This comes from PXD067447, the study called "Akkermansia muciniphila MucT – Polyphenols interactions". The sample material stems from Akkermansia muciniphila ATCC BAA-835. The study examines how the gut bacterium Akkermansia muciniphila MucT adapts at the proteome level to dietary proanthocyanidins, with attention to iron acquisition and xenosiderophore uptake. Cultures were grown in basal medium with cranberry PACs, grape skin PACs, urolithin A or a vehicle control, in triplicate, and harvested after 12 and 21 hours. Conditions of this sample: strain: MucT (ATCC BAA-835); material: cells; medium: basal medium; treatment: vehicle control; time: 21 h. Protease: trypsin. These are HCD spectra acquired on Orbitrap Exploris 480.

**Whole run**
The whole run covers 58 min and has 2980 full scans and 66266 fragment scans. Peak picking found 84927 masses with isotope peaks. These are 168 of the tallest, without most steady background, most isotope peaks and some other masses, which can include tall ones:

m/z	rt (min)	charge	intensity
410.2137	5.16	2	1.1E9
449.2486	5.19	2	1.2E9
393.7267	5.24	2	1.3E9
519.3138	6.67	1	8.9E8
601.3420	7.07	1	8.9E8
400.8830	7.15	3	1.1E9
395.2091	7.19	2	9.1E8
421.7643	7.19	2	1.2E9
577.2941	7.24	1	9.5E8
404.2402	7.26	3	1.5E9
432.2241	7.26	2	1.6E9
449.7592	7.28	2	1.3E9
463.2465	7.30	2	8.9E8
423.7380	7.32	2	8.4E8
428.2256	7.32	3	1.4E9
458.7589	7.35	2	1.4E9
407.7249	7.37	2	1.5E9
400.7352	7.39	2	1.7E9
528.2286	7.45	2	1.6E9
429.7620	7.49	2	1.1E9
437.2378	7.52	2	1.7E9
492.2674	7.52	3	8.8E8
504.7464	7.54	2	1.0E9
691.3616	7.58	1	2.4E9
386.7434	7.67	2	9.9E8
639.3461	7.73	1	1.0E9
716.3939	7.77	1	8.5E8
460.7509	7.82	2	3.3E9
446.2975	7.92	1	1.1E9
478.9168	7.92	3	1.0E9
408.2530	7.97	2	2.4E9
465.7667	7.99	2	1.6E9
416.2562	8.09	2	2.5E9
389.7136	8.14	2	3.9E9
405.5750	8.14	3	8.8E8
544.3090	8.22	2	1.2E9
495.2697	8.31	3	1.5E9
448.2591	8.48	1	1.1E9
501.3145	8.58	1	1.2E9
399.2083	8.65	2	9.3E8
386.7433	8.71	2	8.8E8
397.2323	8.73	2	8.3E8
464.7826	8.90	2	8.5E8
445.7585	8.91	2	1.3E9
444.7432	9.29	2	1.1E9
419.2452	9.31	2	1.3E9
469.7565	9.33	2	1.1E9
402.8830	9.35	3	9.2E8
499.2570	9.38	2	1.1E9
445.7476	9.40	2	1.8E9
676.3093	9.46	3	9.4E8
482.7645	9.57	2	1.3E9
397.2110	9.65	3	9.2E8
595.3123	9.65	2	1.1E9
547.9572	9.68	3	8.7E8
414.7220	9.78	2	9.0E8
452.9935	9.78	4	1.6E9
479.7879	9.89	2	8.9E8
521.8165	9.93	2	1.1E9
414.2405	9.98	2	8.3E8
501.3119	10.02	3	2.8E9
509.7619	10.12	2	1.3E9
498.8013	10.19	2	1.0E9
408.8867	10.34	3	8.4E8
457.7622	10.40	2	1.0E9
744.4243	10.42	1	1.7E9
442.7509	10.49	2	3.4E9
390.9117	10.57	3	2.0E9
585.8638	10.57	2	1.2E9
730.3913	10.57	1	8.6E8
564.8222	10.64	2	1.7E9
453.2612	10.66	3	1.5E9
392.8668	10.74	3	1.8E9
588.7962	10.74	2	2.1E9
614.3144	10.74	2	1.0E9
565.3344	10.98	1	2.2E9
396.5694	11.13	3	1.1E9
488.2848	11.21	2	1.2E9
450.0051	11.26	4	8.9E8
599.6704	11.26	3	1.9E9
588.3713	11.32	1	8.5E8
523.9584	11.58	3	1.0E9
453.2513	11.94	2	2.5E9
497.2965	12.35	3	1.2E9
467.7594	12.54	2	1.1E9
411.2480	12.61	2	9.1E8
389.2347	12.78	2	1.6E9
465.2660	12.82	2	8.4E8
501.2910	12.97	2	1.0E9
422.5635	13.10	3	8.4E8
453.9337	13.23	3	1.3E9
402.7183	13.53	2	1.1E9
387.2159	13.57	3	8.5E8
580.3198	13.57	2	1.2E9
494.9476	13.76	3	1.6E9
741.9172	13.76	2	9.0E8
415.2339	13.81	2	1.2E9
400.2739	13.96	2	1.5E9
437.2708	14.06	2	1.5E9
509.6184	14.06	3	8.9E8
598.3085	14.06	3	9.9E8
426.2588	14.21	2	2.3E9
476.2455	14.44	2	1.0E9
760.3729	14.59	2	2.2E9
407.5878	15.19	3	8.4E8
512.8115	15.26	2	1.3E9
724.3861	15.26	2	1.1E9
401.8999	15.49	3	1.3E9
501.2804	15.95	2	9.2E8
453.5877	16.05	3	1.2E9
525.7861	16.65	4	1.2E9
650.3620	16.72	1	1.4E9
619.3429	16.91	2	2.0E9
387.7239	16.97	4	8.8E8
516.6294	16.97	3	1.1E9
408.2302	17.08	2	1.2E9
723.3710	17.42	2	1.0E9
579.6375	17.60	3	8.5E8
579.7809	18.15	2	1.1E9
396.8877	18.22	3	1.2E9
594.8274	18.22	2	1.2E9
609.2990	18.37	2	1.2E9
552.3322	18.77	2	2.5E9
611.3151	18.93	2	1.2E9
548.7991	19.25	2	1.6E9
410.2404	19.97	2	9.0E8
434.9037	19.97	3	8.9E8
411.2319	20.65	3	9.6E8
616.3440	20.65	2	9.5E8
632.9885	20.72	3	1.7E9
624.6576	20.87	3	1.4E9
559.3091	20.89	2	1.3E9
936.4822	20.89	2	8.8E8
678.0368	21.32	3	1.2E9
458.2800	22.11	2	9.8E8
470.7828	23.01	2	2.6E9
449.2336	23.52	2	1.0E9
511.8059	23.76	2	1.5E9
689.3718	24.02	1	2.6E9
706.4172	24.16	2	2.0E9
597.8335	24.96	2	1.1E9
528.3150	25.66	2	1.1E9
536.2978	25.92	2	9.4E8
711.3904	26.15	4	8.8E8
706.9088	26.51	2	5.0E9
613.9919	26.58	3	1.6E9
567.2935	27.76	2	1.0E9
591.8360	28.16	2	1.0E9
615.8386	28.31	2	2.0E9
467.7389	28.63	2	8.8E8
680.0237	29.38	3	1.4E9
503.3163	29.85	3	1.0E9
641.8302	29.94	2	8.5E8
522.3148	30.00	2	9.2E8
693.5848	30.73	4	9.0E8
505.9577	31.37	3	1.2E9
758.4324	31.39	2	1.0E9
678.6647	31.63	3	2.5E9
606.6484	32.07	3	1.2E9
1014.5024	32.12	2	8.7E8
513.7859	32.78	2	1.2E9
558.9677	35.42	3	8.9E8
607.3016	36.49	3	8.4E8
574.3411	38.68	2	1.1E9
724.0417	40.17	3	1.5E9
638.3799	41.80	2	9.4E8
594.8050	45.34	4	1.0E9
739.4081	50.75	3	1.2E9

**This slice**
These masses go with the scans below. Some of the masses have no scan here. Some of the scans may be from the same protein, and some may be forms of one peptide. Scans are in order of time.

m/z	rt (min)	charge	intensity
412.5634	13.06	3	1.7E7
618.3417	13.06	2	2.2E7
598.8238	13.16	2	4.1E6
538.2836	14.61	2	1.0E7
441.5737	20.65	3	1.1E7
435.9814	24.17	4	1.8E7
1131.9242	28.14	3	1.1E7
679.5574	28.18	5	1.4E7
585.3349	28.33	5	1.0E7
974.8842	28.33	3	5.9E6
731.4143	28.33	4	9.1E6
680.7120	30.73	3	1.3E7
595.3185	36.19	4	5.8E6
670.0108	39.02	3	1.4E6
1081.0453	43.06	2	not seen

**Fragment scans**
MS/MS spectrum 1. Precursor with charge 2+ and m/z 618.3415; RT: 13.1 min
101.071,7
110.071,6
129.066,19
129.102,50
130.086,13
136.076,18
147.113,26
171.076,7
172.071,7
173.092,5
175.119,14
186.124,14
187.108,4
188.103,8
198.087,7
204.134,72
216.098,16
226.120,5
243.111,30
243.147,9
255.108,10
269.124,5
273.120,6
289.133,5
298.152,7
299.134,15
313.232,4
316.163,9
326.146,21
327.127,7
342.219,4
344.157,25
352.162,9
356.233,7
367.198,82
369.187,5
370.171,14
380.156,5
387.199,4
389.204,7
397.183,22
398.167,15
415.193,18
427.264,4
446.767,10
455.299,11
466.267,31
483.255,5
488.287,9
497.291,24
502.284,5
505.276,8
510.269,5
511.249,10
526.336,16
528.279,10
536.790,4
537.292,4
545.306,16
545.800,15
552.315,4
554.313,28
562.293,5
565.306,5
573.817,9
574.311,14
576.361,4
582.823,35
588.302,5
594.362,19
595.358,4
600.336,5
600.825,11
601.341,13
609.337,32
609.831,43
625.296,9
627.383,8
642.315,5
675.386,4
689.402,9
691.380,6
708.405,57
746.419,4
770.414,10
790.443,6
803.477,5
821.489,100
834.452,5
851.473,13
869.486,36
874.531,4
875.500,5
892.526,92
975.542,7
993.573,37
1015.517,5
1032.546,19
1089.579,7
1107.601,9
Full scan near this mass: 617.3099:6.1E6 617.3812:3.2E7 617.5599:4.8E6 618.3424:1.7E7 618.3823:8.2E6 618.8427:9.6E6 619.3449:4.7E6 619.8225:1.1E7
Assignments: 147.113 = y1 +K; 204.134 = y2 +G; 367.198 = y3 +Y; 466.267 = y4 +V; 594.362 = y5 +K; 708.405 = y6 +N; 821.489 = y7 +L; 892.526 = y8 +A; 446.767 = y8(2+); 993.573 = y9 +T; 497.291 = y9(2+); 554.313 = y10(2+) +N; 582.823 = y11(2+) +G; 129.066 = b2 +AG; 243.111 = b3 +N; 344.157 = b4 +T; 415.193 = b5 +A; 528.279 = b6 +L; 642.315 = b7 +N; 770.414 = b8 +K; 869.486 = b9 +V; 1032.546 = b10 +Y; 1089.579 = b11 +G; 129.102 = y1-H2O; 130.086 = y1-NH3; 186.124 = y2-H2O; 187.108 = y2-NH3; 691.380 = y6-NH3; 875.500 = y8-NH3; 488.287 = y9-H2O(2+); 545.306 = y10-H2O(2+); 545.800 = y10-NH3(2+); 573.817 = y11-H2O(2+); 574.311 = y11-NH3(2+); 326.146 = b4-H2O; 327.127 = b4-NH3; 397.183 = b5-H2O; 398.167 = b5-NH3; 510.269 = b6-H2O; 511.249 = b6-NH3; 625.296 = b7-NH3; 851.473 = b9-H2O; 1015.517 = b10-NH3; 101.071 = a2; 316.163 = a4; 387.199 = a5; 609.337 = precursor-H2O(2+); 609.831 = precursor-NH3(2+); 172.071 = int(GN); 173.092 = int(TA); 188.103 = int(NT-CO); 198.087 = int(NT-H2O); 216.098 = int(NT); 243.147 = int(NK); 255.108 = int(GNT-H2O); 273.120 = int(GNT); 427.264 = int(ALNK); 455.299 = int(LNKV); 505.276 = int(NKVY); 136.076 = Y immonium
Rank 1: AGNTALNKVYGK
Chance of being right: 99%
Next best: none
From: Sialate O-acetylesterase domain-containing protein (Amuc_0454, B2UNI0)

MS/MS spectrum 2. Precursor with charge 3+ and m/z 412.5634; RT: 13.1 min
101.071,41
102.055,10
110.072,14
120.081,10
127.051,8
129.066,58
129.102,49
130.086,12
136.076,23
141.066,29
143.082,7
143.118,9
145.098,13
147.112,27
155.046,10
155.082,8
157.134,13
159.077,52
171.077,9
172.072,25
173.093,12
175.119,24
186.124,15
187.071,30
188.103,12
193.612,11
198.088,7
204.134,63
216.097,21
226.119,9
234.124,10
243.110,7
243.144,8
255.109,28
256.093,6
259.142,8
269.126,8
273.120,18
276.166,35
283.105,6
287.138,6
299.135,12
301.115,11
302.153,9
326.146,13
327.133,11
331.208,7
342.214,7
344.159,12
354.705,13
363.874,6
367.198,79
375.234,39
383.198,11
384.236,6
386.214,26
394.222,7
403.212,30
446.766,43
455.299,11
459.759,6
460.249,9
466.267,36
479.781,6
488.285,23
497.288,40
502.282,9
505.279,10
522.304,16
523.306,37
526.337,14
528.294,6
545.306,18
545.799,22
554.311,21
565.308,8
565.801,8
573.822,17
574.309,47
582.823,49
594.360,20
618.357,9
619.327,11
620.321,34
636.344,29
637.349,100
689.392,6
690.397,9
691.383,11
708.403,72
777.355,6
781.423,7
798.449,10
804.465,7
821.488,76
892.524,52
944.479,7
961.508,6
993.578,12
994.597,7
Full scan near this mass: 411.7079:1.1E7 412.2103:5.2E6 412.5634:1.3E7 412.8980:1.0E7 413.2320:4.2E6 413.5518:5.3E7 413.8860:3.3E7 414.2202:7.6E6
Same neutral mass as scan 1, at another charge and at about the same time. Recurring here: scan 1's y6, y7, y8, y8(2+), y9, y9(2+), y10(2+) and y11(2+).
Assignments: 147.112 = y1 +K; 204.134 = y2 +G; 367.198 = y3 +Y; 466.267 = y4 +V; 594.360 = y5 +K; 708.403 = y6 +N; 354.705 = y6(2+); 821.488 = y7 +L; 892.524 = y8 +A; 446.766 = y8(2+); 993.578 = y9 +T; 497.288 = y9(2+); 554.311 = y10(2+) +N; 582.823 = y11(2+) +G; 129.066 = b2 +AG; 243.110 = b3 +N; 344.159 = b4 +T; 129.102 = y1-H2O; 130.086 = y1-NH3; 186.124 = y2-H2O; 691.383 = y6-NH3; 804.465 = y7-NH3; 488.285 = y9-H2O(2+); 545.306 = y10-H2O(2+); 545.799 = y10-NH3(2+); 573.822 = y11-H2O(2+); 574.309 = y11-NH3(2+); 326.146 = b4-H2O; 327.133 = b4-NH3; 101.071 = a2; 145.098 = int(TA-CO); 155.082 = int(TA-H2O); 172.072 = int(GN); 173.093 = int(TA); 188.103 = int(NT-CO); 198.088 = int(NT-H2O); 216.097 = int(NT); 243.144 = int(NK); 255.109 = int(GNT-H2O); 269.126 = int(NTA-H2O); 273.120 = int(GNT); 287.138 = int(NTA); 342.214 = int(NKV); 455.299 = int(LNKV); 505.279 = int(NKVY); 136.076 = Y immonium
Rank 1: AGNTALNKVYGK
Chance of being right: 99%
Next best: none
From: Sialate O-acetylesterase domain-containing protein (Amuc_0454, B2UNI0)

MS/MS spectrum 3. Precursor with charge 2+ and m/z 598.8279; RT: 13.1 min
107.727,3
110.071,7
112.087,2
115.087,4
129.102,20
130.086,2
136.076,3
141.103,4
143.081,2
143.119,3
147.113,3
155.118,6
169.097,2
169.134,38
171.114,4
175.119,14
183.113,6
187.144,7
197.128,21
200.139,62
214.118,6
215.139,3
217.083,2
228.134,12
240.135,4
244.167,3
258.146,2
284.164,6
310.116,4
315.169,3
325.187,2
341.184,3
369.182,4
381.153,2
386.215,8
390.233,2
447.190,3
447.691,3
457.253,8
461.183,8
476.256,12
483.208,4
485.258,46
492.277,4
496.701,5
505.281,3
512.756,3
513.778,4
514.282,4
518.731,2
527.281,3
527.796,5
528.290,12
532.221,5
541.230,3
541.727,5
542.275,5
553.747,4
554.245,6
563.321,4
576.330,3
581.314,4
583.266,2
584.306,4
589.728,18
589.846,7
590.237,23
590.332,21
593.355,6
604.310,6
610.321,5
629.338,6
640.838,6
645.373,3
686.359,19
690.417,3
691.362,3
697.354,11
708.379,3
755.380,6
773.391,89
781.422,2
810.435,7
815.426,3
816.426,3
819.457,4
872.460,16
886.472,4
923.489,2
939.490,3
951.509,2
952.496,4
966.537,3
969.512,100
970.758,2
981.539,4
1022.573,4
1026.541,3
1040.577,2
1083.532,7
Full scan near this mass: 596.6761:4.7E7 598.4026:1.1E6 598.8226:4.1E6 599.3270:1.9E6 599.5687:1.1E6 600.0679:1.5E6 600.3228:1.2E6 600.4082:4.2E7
Assignments: 175.119 = y1 +R; 386.215 = y3 +PN; 457.253 = y4 +A; 528.290 = y5 +A; 629.338 = y6 +T; 315.169 = y6(2+); 686.359 = y7 +G; 773.391 = y8 +S; 872.460 = y9 +V; 969.512 = y10 +P; 485.258 = y10(2+); 228.134 = b2 +NI; 325.187 = b3 +P; 755.380 = y8-H2O; 951.509 = y10-H2O; 476.256 = y10-H2O(2+); 200.139 = a2; 115.087 = int(AA-CO); 141.103 = int(AP-CO); 143.081 = int(AA); 169.097 = int(AP); 169.134 = int(PV-CO); 197.128 = int(PV); 240.135 = int(AAP); 341.184 = int(PVSG); 112.087 = R-NH3 immonium
Rank 1: NIPVSGTAAPNR
Chance of being right: 90%
Next best: none
From: Sialate O-acetylesterase domain-containing protein (Amuc_0454, B2UNI0)
Another precursor seems to contribute: LGSELSGYKDK, 2+, precursor 598.81. Ions: 147.113 = y1; 171.114 = b2; 258.146 = b3; 390.233 = y3; 610.321 = y5; 697.354 = y6; 810.435 = y7; 1083.532 = y10

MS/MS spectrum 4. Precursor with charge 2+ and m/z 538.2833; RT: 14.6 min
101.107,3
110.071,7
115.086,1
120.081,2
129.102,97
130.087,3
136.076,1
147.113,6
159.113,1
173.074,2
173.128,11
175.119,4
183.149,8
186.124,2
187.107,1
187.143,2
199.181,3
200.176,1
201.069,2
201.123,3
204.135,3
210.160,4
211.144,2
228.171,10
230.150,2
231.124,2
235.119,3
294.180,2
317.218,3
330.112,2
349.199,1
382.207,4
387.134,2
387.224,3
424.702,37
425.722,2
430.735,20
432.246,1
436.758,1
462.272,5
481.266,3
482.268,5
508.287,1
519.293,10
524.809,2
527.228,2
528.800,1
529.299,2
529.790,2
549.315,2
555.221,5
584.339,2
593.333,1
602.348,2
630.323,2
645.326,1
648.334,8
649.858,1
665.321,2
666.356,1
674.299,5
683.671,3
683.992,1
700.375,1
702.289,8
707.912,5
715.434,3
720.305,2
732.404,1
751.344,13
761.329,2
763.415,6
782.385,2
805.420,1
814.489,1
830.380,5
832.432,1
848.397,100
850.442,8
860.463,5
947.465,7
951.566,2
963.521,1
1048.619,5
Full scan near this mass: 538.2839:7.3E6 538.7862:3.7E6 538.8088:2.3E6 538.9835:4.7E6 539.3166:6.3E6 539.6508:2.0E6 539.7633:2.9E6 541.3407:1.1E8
Assignments: 147.113 = y1 +K; 294.180 = y2 +F; 462.272 = y4 +PA; 519.293 = y5 +G; 648.334 = y6 +E; 751.344 = y7 +C; 848.397 = y8 +P; 424.702 = y8(2+); 947.465 = y9 +V; 228.171 = b2 +KV; 782.385 = b8; 129.102 = y1-H2O; 130.087 = y1-NH3; 630.323 = y6-H2O; 830.380 = y8-H2O; 210.160 = b2-H2O; 211.144 = b2-NH3; 101.107 = a1; 200.176 = a2; 173.074 = int(PC-CO); 201.069 = int(PC); 330.112 = int(PCE); 387.134 = int(PCEG); 555.221 = int(PCEGPA); 120.081 = F immonium
Rank 1: KVPCEGPAFK
Chance of being right: 99%
Next best: none
From: Sialate O-acetylesterase domain-containing protein (Amuc_0454, B2UNI0)
Another precursor seems to contribute: TVTKHPHVLAVDLGK, 3+, precursor 538.98. Ions: 201.123 = b2; 204.135 = y2; 317.218 = y3; 432.246 = y4; 602.348 = y6; 715.434 = y7; 951.566 = y9; 1048.619 = y10

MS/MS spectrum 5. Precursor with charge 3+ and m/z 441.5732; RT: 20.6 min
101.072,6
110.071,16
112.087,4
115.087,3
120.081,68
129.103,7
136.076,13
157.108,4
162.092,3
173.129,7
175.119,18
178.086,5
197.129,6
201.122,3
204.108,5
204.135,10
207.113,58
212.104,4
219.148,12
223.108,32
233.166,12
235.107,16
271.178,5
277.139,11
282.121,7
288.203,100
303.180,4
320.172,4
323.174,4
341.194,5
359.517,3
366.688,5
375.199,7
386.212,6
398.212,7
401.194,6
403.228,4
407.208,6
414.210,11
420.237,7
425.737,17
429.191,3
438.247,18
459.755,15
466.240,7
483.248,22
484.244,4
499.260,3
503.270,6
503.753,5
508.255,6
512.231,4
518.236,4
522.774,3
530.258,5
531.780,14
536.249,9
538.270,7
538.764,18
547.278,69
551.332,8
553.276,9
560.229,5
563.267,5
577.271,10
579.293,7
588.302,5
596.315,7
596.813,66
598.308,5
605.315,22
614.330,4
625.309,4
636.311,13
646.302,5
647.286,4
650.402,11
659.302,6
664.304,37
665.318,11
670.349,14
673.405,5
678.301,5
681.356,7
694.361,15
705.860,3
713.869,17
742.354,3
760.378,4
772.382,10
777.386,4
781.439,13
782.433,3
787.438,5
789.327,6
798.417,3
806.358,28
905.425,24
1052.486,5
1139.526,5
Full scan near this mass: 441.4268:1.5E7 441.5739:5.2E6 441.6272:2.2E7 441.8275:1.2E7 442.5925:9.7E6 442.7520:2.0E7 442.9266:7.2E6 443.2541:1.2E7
Assignments: 204.135 = y2 +GK; 341.194 = y3 +H; 438.247 = y4 +P; 551.332 = y5 +L; 650.402 = y6 +V; 781.439 = y7 +M; 459.755 = y8(2+) +H; 503.270 = y9(2+) +S; 531.780 = y10(2+) +G; 605.315 = y11(2+) +F; 772.382 = b7; 129.103 = y1-H2O; 420.237 = y4-H2O; 522.774 = y10-H2O(2+); 596.315 = y11-H2O(2+); 233.166 = a2; 282.121 = int(GSH); 429.191 = int(FGSH); 110.071 = H immonium; 120.081 = F immonium
Rank 1: IFGSHMVLPHGK
Chance of being right: 99%
Next best: none
From: Sialate O-acetylesterase domain-containing protein (Amuc_0454, B2UNI0)

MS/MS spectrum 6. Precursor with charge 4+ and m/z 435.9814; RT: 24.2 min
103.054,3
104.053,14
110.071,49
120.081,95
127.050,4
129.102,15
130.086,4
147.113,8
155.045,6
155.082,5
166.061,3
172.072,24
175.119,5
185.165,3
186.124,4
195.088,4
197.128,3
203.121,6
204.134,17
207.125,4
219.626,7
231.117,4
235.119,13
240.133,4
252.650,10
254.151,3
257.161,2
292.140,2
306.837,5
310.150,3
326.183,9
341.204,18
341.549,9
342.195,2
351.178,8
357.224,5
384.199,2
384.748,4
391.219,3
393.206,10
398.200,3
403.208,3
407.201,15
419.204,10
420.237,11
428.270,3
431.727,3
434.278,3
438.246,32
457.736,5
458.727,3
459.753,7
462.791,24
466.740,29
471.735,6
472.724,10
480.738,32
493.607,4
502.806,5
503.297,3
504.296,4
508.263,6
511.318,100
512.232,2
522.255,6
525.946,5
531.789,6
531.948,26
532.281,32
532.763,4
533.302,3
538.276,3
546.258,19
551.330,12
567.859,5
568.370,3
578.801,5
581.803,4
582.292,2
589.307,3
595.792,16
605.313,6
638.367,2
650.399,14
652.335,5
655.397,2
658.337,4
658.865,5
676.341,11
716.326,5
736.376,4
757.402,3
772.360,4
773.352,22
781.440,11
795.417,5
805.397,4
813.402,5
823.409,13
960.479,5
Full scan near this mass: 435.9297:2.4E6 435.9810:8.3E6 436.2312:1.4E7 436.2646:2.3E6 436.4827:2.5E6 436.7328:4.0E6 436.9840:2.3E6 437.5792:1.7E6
Compared with scan 5, the neutral mass is about 418.20 Da heavier. The peaks in common include scan 5's y2, y4, y5, y6, y7, y8(2+) and y11(2+).
Assignments: 147.113 = y1 +K; 204.134 = y2 +G; 438.246 = y4 +PH; 219.626 = y4(2+); 551.330 = y5 +L; 650.399 = y6 +V; 781.440 = y7 +M; 391.219 = y7(2+); 459.753 = y8(2+) +H; 306.837 = y8(3+); 605.313 = y11(2+) +FGS; 493.607 = y13(3+) +RI; 531.948 = y14(3+) +D; 419.204 = b3 +FDR; 736.376 = b6 +IFG; 823.409 = b7 +S; 480.738 = b8(2+) +H; 546.258 = b9(2+) +M; 595.792 = b10(2+) +V; 652.335 = b11(2+) +L; 129.102 = y1-H2O; 130.086 = y1-NH3; 186.124 = y2-H2O; 420.237 = y4-H2O; 805.397 = b7-H2O; 471.735 = b8-H2O(2+); 795.417 = a7; 431.727 = precursor-NH3(4+); 195.088 = int(HG); 203.121 = int(MV-CO); 207.125 = int(PH-CO); 231.117 = int(MV); 235.119 = int(PH); 292.140 = int(PHG); 104.053 = M immonium; 110.071 = H immonium; 120.081 = F immonium; 532.281 = y14(3+)+i
Rank 1: FDRIFGSHMVLPHGK
Chance of being right: 99%
Next best: none
From: Sialate O-acetylesterase domain-containing protein (Amuc_0454, B2UNI0)

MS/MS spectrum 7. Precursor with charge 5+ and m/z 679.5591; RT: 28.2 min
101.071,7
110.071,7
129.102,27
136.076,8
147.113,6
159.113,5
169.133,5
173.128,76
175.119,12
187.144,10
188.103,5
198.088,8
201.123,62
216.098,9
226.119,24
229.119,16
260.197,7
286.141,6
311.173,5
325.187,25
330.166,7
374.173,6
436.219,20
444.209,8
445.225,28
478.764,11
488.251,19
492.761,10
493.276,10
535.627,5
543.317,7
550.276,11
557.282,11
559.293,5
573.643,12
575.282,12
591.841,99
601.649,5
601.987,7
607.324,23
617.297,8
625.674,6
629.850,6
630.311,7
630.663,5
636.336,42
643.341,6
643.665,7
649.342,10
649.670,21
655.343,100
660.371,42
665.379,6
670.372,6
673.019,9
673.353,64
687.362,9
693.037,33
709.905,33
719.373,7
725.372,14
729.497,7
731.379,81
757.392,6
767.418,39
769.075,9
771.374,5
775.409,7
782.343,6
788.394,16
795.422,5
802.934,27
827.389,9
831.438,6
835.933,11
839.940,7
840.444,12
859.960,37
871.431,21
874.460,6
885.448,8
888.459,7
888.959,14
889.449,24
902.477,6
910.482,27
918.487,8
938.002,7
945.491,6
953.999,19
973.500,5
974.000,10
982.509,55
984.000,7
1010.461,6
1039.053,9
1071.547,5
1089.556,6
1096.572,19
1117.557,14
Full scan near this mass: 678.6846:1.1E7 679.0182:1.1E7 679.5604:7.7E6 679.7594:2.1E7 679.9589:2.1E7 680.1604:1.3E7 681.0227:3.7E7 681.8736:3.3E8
Assignments: 175.119 = y1 +R; 543.317 = y9(2+); 591.841 = y10(2+) +P; 660.371 = y11(2+) +H; 709.905 = y12(2+) +V; 767.418 = y13(2+) +D; 802.934 = y14(2+) +A; 535.627 = y14(3+); 859.960 = y15(2+) +N; 573.643 = y15(3+); 910.482 = y16(2+) +T; 607.324 = y16(3+); 953.999 = y17(2+) +S; 636.336 = y17(3+); 982.509 = y18(2+) +G; 655.343 = y18(3+); 1039.053 = y19(2+) +L; 693.037 = y19(3+); 1096.572 = y20(2+) +D; 731.379 = y20(3+); 769.075 = y21(3+) +I; 201.123 = b2 +TV; 874.460 = b8; 1089.556 = b10 +NT; 945.491 = y17-NH3(2+); 973.500 = y18-H2O(2+); 974.000 = y18-NH3(2+); 757.392 = b7-H2O; 1071.547 = b10-H2O; 173.128 = a2; 188.103 = int(NT-CO); 198.088 = int(NT-H2O); 216.098 = int(NT); 226.119 = int(PQ); 229.119 = int(ID); 286.141 = int(DLG); 325.187 = int(VPQ); 330.166 = int(TID); 444.209 = int(NTID); 488.251 = int(PQVY); 575.282 = int(PQVYS); 101.071 = Q immonium; 110.071 = H immonium; 136.076 = Y immonium
Rank 1: TVPQVYSVNTIDLGSTNADVHPPFKRPVGER
Chance of being right: 99%
Next best: none
From: Sialate O-acetylesterase domain-containing protein (Amuc_0454, B2UNI0)

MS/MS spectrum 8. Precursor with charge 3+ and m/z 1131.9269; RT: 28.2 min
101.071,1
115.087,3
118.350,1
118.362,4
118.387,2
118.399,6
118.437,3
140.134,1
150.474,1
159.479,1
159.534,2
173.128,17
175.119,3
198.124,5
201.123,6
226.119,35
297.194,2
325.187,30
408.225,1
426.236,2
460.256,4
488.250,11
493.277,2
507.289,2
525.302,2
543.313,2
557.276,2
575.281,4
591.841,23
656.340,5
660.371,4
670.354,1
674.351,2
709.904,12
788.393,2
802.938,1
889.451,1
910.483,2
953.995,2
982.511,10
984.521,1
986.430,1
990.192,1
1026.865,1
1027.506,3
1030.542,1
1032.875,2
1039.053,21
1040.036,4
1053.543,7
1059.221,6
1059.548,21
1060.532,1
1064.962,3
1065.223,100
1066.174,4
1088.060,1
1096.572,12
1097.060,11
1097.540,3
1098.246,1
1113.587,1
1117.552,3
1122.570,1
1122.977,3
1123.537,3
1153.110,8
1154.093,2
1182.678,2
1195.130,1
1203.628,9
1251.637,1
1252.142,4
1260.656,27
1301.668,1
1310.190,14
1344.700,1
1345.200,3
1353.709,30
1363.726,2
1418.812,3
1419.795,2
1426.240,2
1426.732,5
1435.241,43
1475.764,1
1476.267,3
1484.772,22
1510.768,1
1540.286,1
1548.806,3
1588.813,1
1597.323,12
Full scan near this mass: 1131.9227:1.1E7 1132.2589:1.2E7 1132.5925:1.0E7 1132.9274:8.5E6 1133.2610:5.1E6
Same neutral mass as scan 7, in a different charge state and at about the same time. Shared peaks include scan 7's y11(2+), y12(2+), y14(2+), y16(2+), y17(2+), y18(2+), y19(2+) and y20(2+).
Assignments: 175.119 = y1 +R; 460.256 = y4 +VGE; 543.313 = y9(2+); 1182.678 = y10 +P; 591.841 = y10(2+); 660.371 = y11(2+) +H; 1418.812 = y12 +V; 709.904 = y12(2+); 802.938 = y14(2+) +AD; 910.483 = y16(2+) +TN; 953.995 = y17(2+) +S; 982.511 = y18(2+) +G; 1039.053 = y19(2+) +L; 1096.572 = y20(2+) +D; 1153.110 = y21(2+) +I; 1203.628 = y22(2+) +T; 1260.656 = y23(2+) +N; 1310.190 = y24(2+) +V; 1353.709 = y25(2+) +S; 1435.241 = y26(2+) +Y; 1484.772 = y27(2+) +V; 1548.806 = y28(2+) +Q; 1032.875 = y28(3+); 1597.323 = y29(2+) +P; 1065.223 = y29(3+); 1098.246 = y30(3+) +V; 201.123 = b2 +TV; 426.236 = b4 +PQ; 525.302 = b5 +V; 1030.542 = y19-NH3(2+); 1088.060 = y20-NH3(2+); 1195.130 = y22-NH3(2+); 1251.637 = y23-H2O(2+); 1252.142 = y23-NH3(2+); 1301.668 = y24-NH3(2+); 1344.700 = y25-H2O(2+); 1345.200 = y25-NH3(2+); 1426.240 = y26-H2O(2+); 1426.732 = y26-NH3(2+); 1475.764 = y27-H2O(2+); 1476.267 = y27-NH3(2+); 1540.286 = y28-NH3(2+); 1588.813 = y29-NH3(2+); 408.225 = b4-H2O; 507.289 = b5-H2O; 670.354 = b6-H2O; 1097.540 = b21-H2O(2+); 173.128 = a2; 198.124 = int(PQ-CO); 226.119 = int(PQ); 325.187 = int(VPQ); 488.250 = int(PQVY); 575.281 = int(PQVYS); 674.351 = int(PQVYSV); 101.071 = Q immonium
Rank 1: TVPQVYSVNTIDLGSTNADVHPPFKRPVGER
Chance of being right: 99%
Next best: none
From: Sialate O-acetylesterase domain-containing protein (Amuc_0454, B2UNI0)

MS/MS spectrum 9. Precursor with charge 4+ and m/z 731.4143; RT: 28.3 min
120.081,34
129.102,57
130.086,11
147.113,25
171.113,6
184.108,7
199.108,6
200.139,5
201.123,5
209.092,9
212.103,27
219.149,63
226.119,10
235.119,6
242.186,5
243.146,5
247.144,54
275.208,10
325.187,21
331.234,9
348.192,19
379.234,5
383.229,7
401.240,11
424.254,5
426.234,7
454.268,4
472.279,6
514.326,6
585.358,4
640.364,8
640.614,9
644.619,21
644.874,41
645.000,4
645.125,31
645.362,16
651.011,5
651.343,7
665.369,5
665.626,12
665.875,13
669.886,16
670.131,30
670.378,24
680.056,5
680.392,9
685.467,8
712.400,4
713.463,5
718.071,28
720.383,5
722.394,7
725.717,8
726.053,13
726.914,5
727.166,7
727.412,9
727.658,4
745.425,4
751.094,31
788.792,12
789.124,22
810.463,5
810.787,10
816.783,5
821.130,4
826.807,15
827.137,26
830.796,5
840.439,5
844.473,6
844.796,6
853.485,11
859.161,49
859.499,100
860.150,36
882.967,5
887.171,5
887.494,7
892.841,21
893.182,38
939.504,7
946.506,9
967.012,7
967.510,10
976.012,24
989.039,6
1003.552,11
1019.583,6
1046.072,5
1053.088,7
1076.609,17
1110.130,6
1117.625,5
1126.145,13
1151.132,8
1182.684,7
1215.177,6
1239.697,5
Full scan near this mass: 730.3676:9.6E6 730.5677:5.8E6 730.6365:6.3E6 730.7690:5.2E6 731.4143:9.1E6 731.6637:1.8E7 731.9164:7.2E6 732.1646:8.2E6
Assignments: 147.113 = y1 +K; 275.208 = y2 +K; 685.467 = y6; 1019.583 = y18(2+); 680.056 = y18(3+); 1076.609 = y19(2+) +N; 718.071 = y19(3+); 1126.145 = y20(2+) +V; 751.094 = y20(3+); 1182.684 = y21(2+) +L; 788.792 = y21(3+); 1239.697 = y22(2+) +N; 826.807 = y22(3+); 859.161 = y23(3+) +P; 644.619 = y23(4+); 892.841 = y24(3+) +T; 247.144 = b2 +FV; 348.192 = b3 +T; 129.102 = y1-H2O; 130.086 = y1-NH3; 1117.625 = y20-NH3(2+); 1053.088 = b19-H2O(2+); 219.149 = a2; 726.914 = precursor-H2O(4+); 727.166 = precursor-NH3(4+); 325.187 = int(PNL); 424.254 = int(PNLV); 426.234 = int(TPNL); 120.081 = F immonium; 644.874 = y23(4+)+i; 645.125 = y23(4+)+2i; 680.392 = y18(3+)+i; 727.412 = precursor-NH3(4+)+i; 727.658 = precursor-NH3(4+)+2i; 789.124 = y21(3+)+i; 827.137 = y22(3+)+i; 859.499 = y23(3+)+i; 893.182 = y24(3+)+i
Rank 1: FVTPNLVNGNQLPARPFRTDTPVLKK
Chance of being right: 90%
Next best: none
From: Sialate O-acetylesterase domain-containing protein (Amuc_0454, B2UNI0)

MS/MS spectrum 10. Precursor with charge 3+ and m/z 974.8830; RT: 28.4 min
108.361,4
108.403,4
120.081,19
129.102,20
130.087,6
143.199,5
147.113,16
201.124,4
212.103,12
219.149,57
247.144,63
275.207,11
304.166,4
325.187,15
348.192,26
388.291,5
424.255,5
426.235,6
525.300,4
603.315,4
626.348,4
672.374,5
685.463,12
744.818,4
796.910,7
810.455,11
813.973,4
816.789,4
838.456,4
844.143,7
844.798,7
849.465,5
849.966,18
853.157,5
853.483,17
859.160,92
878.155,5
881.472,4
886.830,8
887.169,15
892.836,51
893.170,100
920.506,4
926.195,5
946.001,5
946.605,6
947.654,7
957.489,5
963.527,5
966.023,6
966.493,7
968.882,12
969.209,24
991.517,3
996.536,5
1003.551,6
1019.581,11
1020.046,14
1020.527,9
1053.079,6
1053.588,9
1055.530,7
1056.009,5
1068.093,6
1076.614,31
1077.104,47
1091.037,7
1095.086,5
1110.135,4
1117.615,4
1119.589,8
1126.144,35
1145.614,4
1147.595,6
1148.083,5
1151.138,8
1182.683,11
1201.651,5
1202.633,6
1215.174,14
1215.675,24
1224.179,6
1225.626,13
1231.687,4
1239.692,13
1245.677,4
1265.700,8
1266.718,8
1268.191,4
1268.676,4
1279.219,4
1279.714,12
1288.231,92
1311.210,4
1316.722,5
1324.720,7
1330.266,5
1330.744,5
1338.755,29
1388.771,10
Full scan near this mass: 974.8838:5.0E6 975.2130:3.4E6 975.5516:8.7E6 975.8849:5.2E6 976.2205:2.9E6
The same neutral mass as scan 9, at another charge and at about the same time. Shared peaks include that scan's y6, y18(2+), y19(2+), y20(2+), y21(2+), y22(2+), y23(3+) and y24(3+).
Assignments: 147.113 = y1 +K; 275.207 = y2 +K; 388.291 = y3 +L; 685.463 = y6 +TPV; 1019.581 = y18(2+); 1076.614 = y19(2+) +N; 1126.144 = y20(2+) +V; 1182.683 = y21(2+) +L; 1239.692 = y22(2+) +N; 1288.231 = y23(2+) +P; 859.160 = y23(3+); 1338.755 = y24(2+) +T; 892.836 = y24(3+); 247.144 = b2 +FV; 348.192 = b3 +T; 672.374 = b6 +PNL; 1119.589 = b20(2+); 1268.191 = b23(2+) +TPV; 1324.720 = b24(2+) +L; 1388.771 = b25(2+) +K; 129.102 = y1-H2O; 130.087 = y1-NH3; 1068.093 = y19-NH3(2+); 1117.615 = y20-NH3(2+); 1279.219 = y23-H2O(2+); 1279.714 = y23-NH3(2+); 1053.079 = b19-H2O(2+); 219.149 = a2; 968.882 = precursor-H2O(3+); 969.209 = precursor-NH3(3+); 201.124 = int(VT); 212.103 = int(PN); 325.187 = int(PNL); 424.255 = int(PNLV); 426.235 = int(TPNL); 120.081 = F immonium; 893.170 = y24(3+)+i; 1053.588 = b19-H2O(2+)+i
Rank 1: FVTPNLVNGNQLPARPFRTDTPVLKK
Chance of being right: 90%
Next best: none
From: Sialate O-acetylesterase domain-containing protein (Amuc_0454, B2UNI0)

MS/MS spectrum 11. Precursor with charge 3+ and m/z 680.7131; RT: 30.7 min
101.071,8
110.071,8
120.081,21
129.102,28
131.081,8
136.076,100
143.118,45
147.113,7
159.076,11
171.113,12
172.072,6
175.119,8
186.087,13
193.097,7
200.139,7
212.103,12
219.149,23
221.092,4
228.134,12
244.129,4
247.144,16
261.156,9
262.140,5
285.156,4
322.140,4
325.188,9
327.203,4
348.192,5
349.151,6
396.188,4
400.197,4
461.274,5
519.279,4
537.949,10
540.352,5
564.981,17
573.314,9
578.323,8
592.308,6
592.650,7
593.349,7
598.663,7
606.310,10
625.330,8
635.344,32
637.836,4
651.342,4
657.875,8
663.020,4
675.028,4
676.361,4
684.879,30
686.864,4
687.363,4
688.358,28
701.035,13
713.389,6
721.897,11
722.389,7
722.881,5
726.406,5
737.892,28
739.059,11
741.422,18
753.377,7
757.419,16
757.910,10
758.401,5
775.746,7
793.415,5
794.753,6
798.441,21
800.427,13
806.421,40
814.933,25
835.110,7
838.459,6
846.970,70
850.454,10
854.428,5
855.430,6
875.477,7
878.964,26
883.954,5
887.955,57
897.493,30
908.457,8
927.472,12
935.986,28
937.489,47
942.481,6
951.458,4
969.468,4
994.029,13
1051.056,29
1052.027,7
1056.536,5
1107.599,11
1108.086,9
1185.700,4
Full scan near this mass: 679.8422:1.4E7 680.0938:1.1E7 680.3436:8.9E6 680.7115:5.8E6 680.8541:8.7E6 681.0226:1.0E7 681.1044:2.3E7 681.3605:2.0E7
Relative to scan 10, this peptide measures about 882.51 Da lighter. Shared peaks include scan 10's b2 and b3. Moved by the same mass, divided by the ion's charge: that scan's y18(2+) to 578.323 (y10(2+) here), y19(2+) to 635.344 (y11(2+) here), y20(2+) to 684.879 (y12(2+) here), y21(2+) to 741.422 (y13(2+) here), y22(2+) to 798.441 (y14(2+) here).
Assignments: 175.119 = y1 +R; 578.323 = y10(2+); 635.344 = y11(2+) +N; 684.879 = y12(2+) +V; 741.422 = y13(2+) +L; 798.441 = y14(2+) +N; 846.970 = y15(2+) +P; 564.981 = y15(3+); 897.493 = y16(2+) +T; 598.663 = y16(3+); 247.144 = b2 +FV; 348.192 = b3 +T; 726.406 = y6-NH3; 676.361 = y12-NH3(2+); 838.459 = y15-NH3(2+); 219.149 = a2; 675.028 = precursor-NH3(3+); 325.188 = int(PNL); 327.203 = int(NLV); 101.071 = Q immonium; 120.081 = F immonium
Rank 1: FVTPNLVNGNQLPARPFR
Chance of being right: 99%
Next best: none
From: Sialate O-acetylesterase domain-containing protein (Amuc_0454, B2UNI0)
Another precursor seems to contribute: KVAAAVETSDKEAAAAAYNTFSSAVDK, 4+, precursor 679.59. Ions: 147.113 = y1; 262.140 = y2; 519.279 = y5; 540.352 = b6; 606.310 = y6; 753.377 = y7; 854.428 = y8

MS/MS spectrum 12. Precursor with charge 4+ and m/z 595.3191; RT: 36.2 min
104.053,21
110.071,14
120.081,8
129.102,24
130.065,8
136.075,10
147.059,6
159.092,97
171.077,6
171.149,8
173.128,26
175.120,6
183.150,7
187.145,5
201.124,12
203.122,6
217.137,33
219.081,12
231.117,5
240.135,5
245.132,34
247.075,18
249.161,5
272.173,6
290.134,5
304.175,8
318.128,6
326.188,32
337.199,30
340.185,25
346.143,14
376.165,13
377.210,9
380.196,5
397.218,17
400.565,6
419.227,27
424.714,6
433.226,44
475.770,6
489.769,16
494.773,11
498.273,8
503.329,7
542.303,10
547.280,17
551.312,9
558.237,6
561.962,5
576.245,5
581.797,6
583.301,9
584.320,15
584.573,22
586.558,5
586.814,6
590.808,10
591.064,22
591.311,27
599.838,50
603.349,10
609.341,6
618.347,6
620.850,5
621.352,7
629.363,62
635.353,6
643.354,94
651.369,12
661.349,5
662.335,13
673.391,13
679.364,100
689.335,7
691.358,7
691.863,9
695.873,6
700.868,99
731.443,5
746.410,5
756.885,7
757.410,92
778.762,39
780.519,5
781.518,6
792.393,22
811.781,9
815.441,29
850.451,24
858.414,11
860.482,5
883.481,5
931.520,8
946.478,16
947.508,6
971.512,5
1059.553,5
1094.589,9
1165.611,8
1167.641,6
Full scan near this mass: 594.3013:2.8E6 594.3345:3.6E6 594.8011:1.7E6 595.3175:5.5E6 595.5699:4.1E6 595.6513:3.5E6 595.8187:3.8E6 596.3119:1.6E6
Assignments: 175.120 = y1 +R; 673.391 = y5; 337.199 = y5(2+); 494.773 = y8(2+) +ISD; 551.312 = y9(2+) +L; 599.838 = y10(2+) +P; 643.354 = y11(2+) +S; 700.868 = y12(2+) +D; 757.410 = y13(2+) +L; 850.451 = y14(2+) +W; 542.303 = b5; 679.364 = b6 +H; 340.185 = b6(2+); 433.226 = b7(2+) +W; 489.769 = b8(2+) +L; 547.280 = b9(2+) +D; 695.873 = b12(2+) +SPL; 946.478 = b16(2+); 858.414 = y7-NH3; 971.512 = y8-NH3; 691.863 = y12-H2O(2+); 661.349 = b6-H2O; 662.335 = b6-NH3; 424.714 = b7-NH3(2+); 581.797 = b10-H2O(2+); 187.145 = a2; 651.369 = a6; 591.064 = precursor-NH3(4+); 173.128 = int(IS-CO); 201.124 = int(IS); 110.071 = H immonium; 159.092 = W immonium; 591.311 = precursor-NH3(4+)+i
Rank 1: TLRGNHWLDSPLISDWVRGR
Chance of being right: 99%
Next best: none
From: Sialate O-acetylesterase domain-containing protein (Amuc_0454, B2UNI0)

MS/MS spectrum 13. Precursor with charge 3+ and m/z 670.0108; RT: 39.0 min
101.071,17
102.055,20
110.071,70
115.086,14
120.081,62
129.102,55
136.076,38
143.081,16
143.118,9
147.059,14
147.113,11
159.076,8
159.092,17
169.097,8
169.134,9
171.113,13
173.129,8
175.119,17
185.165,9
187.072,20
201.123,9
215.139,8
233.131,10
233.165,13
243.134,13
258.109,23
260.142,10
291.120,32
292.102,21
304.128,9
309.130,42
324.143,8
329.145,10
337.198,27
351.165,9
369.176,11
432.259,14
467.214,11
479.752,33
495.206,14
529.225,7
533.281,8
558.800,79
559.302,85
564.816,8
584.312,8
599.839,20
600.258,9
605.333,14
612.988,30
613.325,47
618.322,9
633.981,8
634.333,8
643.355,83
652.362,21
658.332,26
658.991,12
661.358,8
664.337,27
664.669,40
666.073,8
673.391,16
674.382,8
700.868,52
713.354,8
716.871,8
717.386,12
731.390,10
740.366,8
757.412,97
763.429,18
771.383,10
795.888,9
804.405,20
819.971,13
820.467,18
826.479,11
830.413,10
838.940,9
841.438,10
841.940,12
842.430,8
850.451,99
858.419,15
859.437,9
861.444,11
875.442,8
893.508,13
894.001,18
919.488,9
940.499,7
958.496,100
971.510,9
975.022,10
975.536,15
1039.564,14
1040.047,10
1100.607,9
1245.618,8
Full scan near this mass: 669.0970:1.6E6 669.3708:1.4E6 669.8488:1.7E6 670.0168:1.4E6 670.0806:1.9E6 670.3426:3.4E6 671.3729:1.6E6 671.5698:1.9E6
Against scan 12, this peptide measures about 370.24 Da lighter. Recurring here: that scan's y1, y5, y5(2+), y10(2+), y11(2+), y12(2+), y13(2+) and y14(2+). Shifted by that mass: scan 12's b6 to 309.130 (b3 here).
Assignments: 175.119 = y1 +R; 673.391 = y5; 337.198 = y5(2+); 875.442 = y7 +SD; 599.839 = y10(2+) +PLI; 643.355 = y11(2+) +S; 700.868 = y12(2+) +D; 757.412 = y13(2+) +L; 850.451 = y14(2+) +W; 612.988 = y15(3+) +H; 309.130 = b3 +GNH; 495.206 = b4 +W; 771.383 = y6-NH3; 858.419 = y7-NH3; 971.510 = y8-NH3; 841.438 = y14-H2O(2+); 841.940 = y14-NH3(2+); 291.120 = b3-H2O; 292.102 = b3-NH3; 467.214 = a4; 664.337 = precursor-NH3(3+); 110.071 = H immonium; 159.092 = W immonium; 613.325 = y15(3+)+i; 664.669 = precursor-NH3(3+)+i
Rank 1: GNHWLDSPLISDWVRGR
Chance of being right: 99%
Next best: none
From: Sialate O-acetylesterase domain-containing protein (Amuc_0454, B2UNI0)

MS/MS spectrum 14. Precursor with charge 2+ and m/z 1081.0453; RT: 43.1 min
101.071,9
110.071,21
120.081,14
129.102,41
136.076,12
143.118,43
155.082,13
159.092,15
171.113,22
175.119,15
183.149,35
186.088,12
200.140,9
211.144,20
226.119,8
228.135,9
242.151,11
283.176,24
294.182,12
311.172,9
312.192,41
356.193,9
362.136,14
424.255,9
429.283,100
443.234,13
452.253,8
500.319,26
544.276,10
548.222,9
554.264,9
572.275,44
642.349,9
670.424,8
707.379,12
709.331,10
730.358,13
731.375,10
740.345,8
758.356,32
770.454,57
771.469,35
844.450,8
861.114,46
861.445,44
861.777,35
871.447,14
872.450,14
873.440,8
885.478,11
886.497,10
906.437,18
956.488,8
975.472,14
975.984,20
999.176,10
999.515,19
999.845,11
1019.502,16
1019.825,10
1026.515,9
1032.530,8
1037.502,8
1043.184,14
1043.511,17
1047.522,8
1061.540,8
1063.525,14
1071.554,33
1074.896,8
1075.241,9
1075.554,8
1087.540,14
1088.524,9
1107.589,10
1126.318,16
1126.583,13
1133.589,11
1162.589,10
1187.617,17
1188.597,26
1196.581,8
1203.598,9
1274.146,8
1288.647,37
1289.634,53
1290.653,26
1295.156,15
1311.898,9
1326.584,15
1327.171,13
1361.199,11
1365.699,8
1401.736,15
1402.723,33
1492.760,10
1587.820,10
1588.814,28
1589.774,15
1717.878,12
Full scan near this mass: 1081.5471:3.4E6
Assignments: 175.119 = y1 +R; 731.375 = y6; 1188.597 = y11; 228.135 = b2 +LN; 356.193 = b3 +Q; 544.276 = b5 +TS; 844.450 = b8 +TAK; 1088.524 = b10 +ED; 200.140 = a2; 101.071 = Q immonium
Rank 1: LNQTSTAKEDIAASADEQLR
Chance of being right: 90%
Next best: none
From: a variant or close relative of Sialate O-acetylesterase domain-containing protein (Amuc_0454, B2UNI0)

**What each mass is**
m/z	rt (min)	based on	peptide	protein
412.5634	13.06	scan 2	AGNTALNKVYGK	Sialate O-acetylesterase domain-containing protein (B2UNI0)
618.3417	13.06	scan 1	AGNTALNKVYGK	Sialate O-acetylesterase domain-containing protein (B2UNI0)
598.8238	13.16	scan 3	NIPVSGTAAPNR	Sialate O-acetylesterase domain-containing protein (B2UNI0)
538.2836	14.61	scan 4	KVPCEGPAFK	Sialate O-acetylesterase domain-containing protein (B2UNI0)
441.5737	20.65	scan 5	IFGSHMVLPHGK	Sialate O-acetylesterase domain-containing protein (B2UNI0)
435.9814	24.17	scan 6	FDRIFGSHMVLPHGK	Sialate O-acetylesterase domain-containing protein (B2UNI0)
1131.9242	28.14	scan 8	TVPQVYSVNTIDLGSTNADVHPPFKRPVGER	Sialate O-acetylesterase domain-containing protein (B2UNI0)
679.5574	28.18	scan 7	TVPQVYSVNTIDLGSTNADVHPPFKRPVGER	Sialate O-acetylesterase domain-containing protein (B2UNI0)
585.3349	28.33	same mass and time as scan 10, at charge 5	FVTPNLVNGNQLPARPFRTDTPVLKK	Sialate O-acetylesterase domain-containing protein (B2UNI0)
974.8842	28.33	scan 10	FVTPNLVNGNQLPARPFRTDTPVLKK	Sialate O-acetylesterase domain-containing protein (B2UNI0)
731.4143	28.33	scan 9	FVTPNLVNGNQLPARPFRTDTPVLKK	Sialate O-acetylesterase domain-containing protein (B2UNI0)
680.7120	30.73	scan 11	FVTPNLVNGNQLPARPFR	Sialate O-acetylesterase domain-containing protein (B2UNI0)
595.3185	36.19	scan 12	TLRGNHWLDSPLISDWVRGR	Sialate O-acetylesterase domain-containing protein (B2UNI0)
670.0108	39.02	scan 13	GNHWLDSPLISDWVRGR	Sialate O-acetylesterase domain-containing protein (B2UNI0)
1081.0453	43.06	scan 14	LNQTSTAKEDIAASADEQLR	a variant or close relative of Sialate O-acetylesterase domain-containing protein (B2UNI0)

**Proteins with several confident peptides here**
- Scans 1, 2, 3, 4, 5, 6, 7, 8, 9, 10, 11, 12, 13 and 14: 11 peptides of Sialate O-acetylesterase domain-containing protein (Amuc_0454, B2UNI0) or of its close relatives.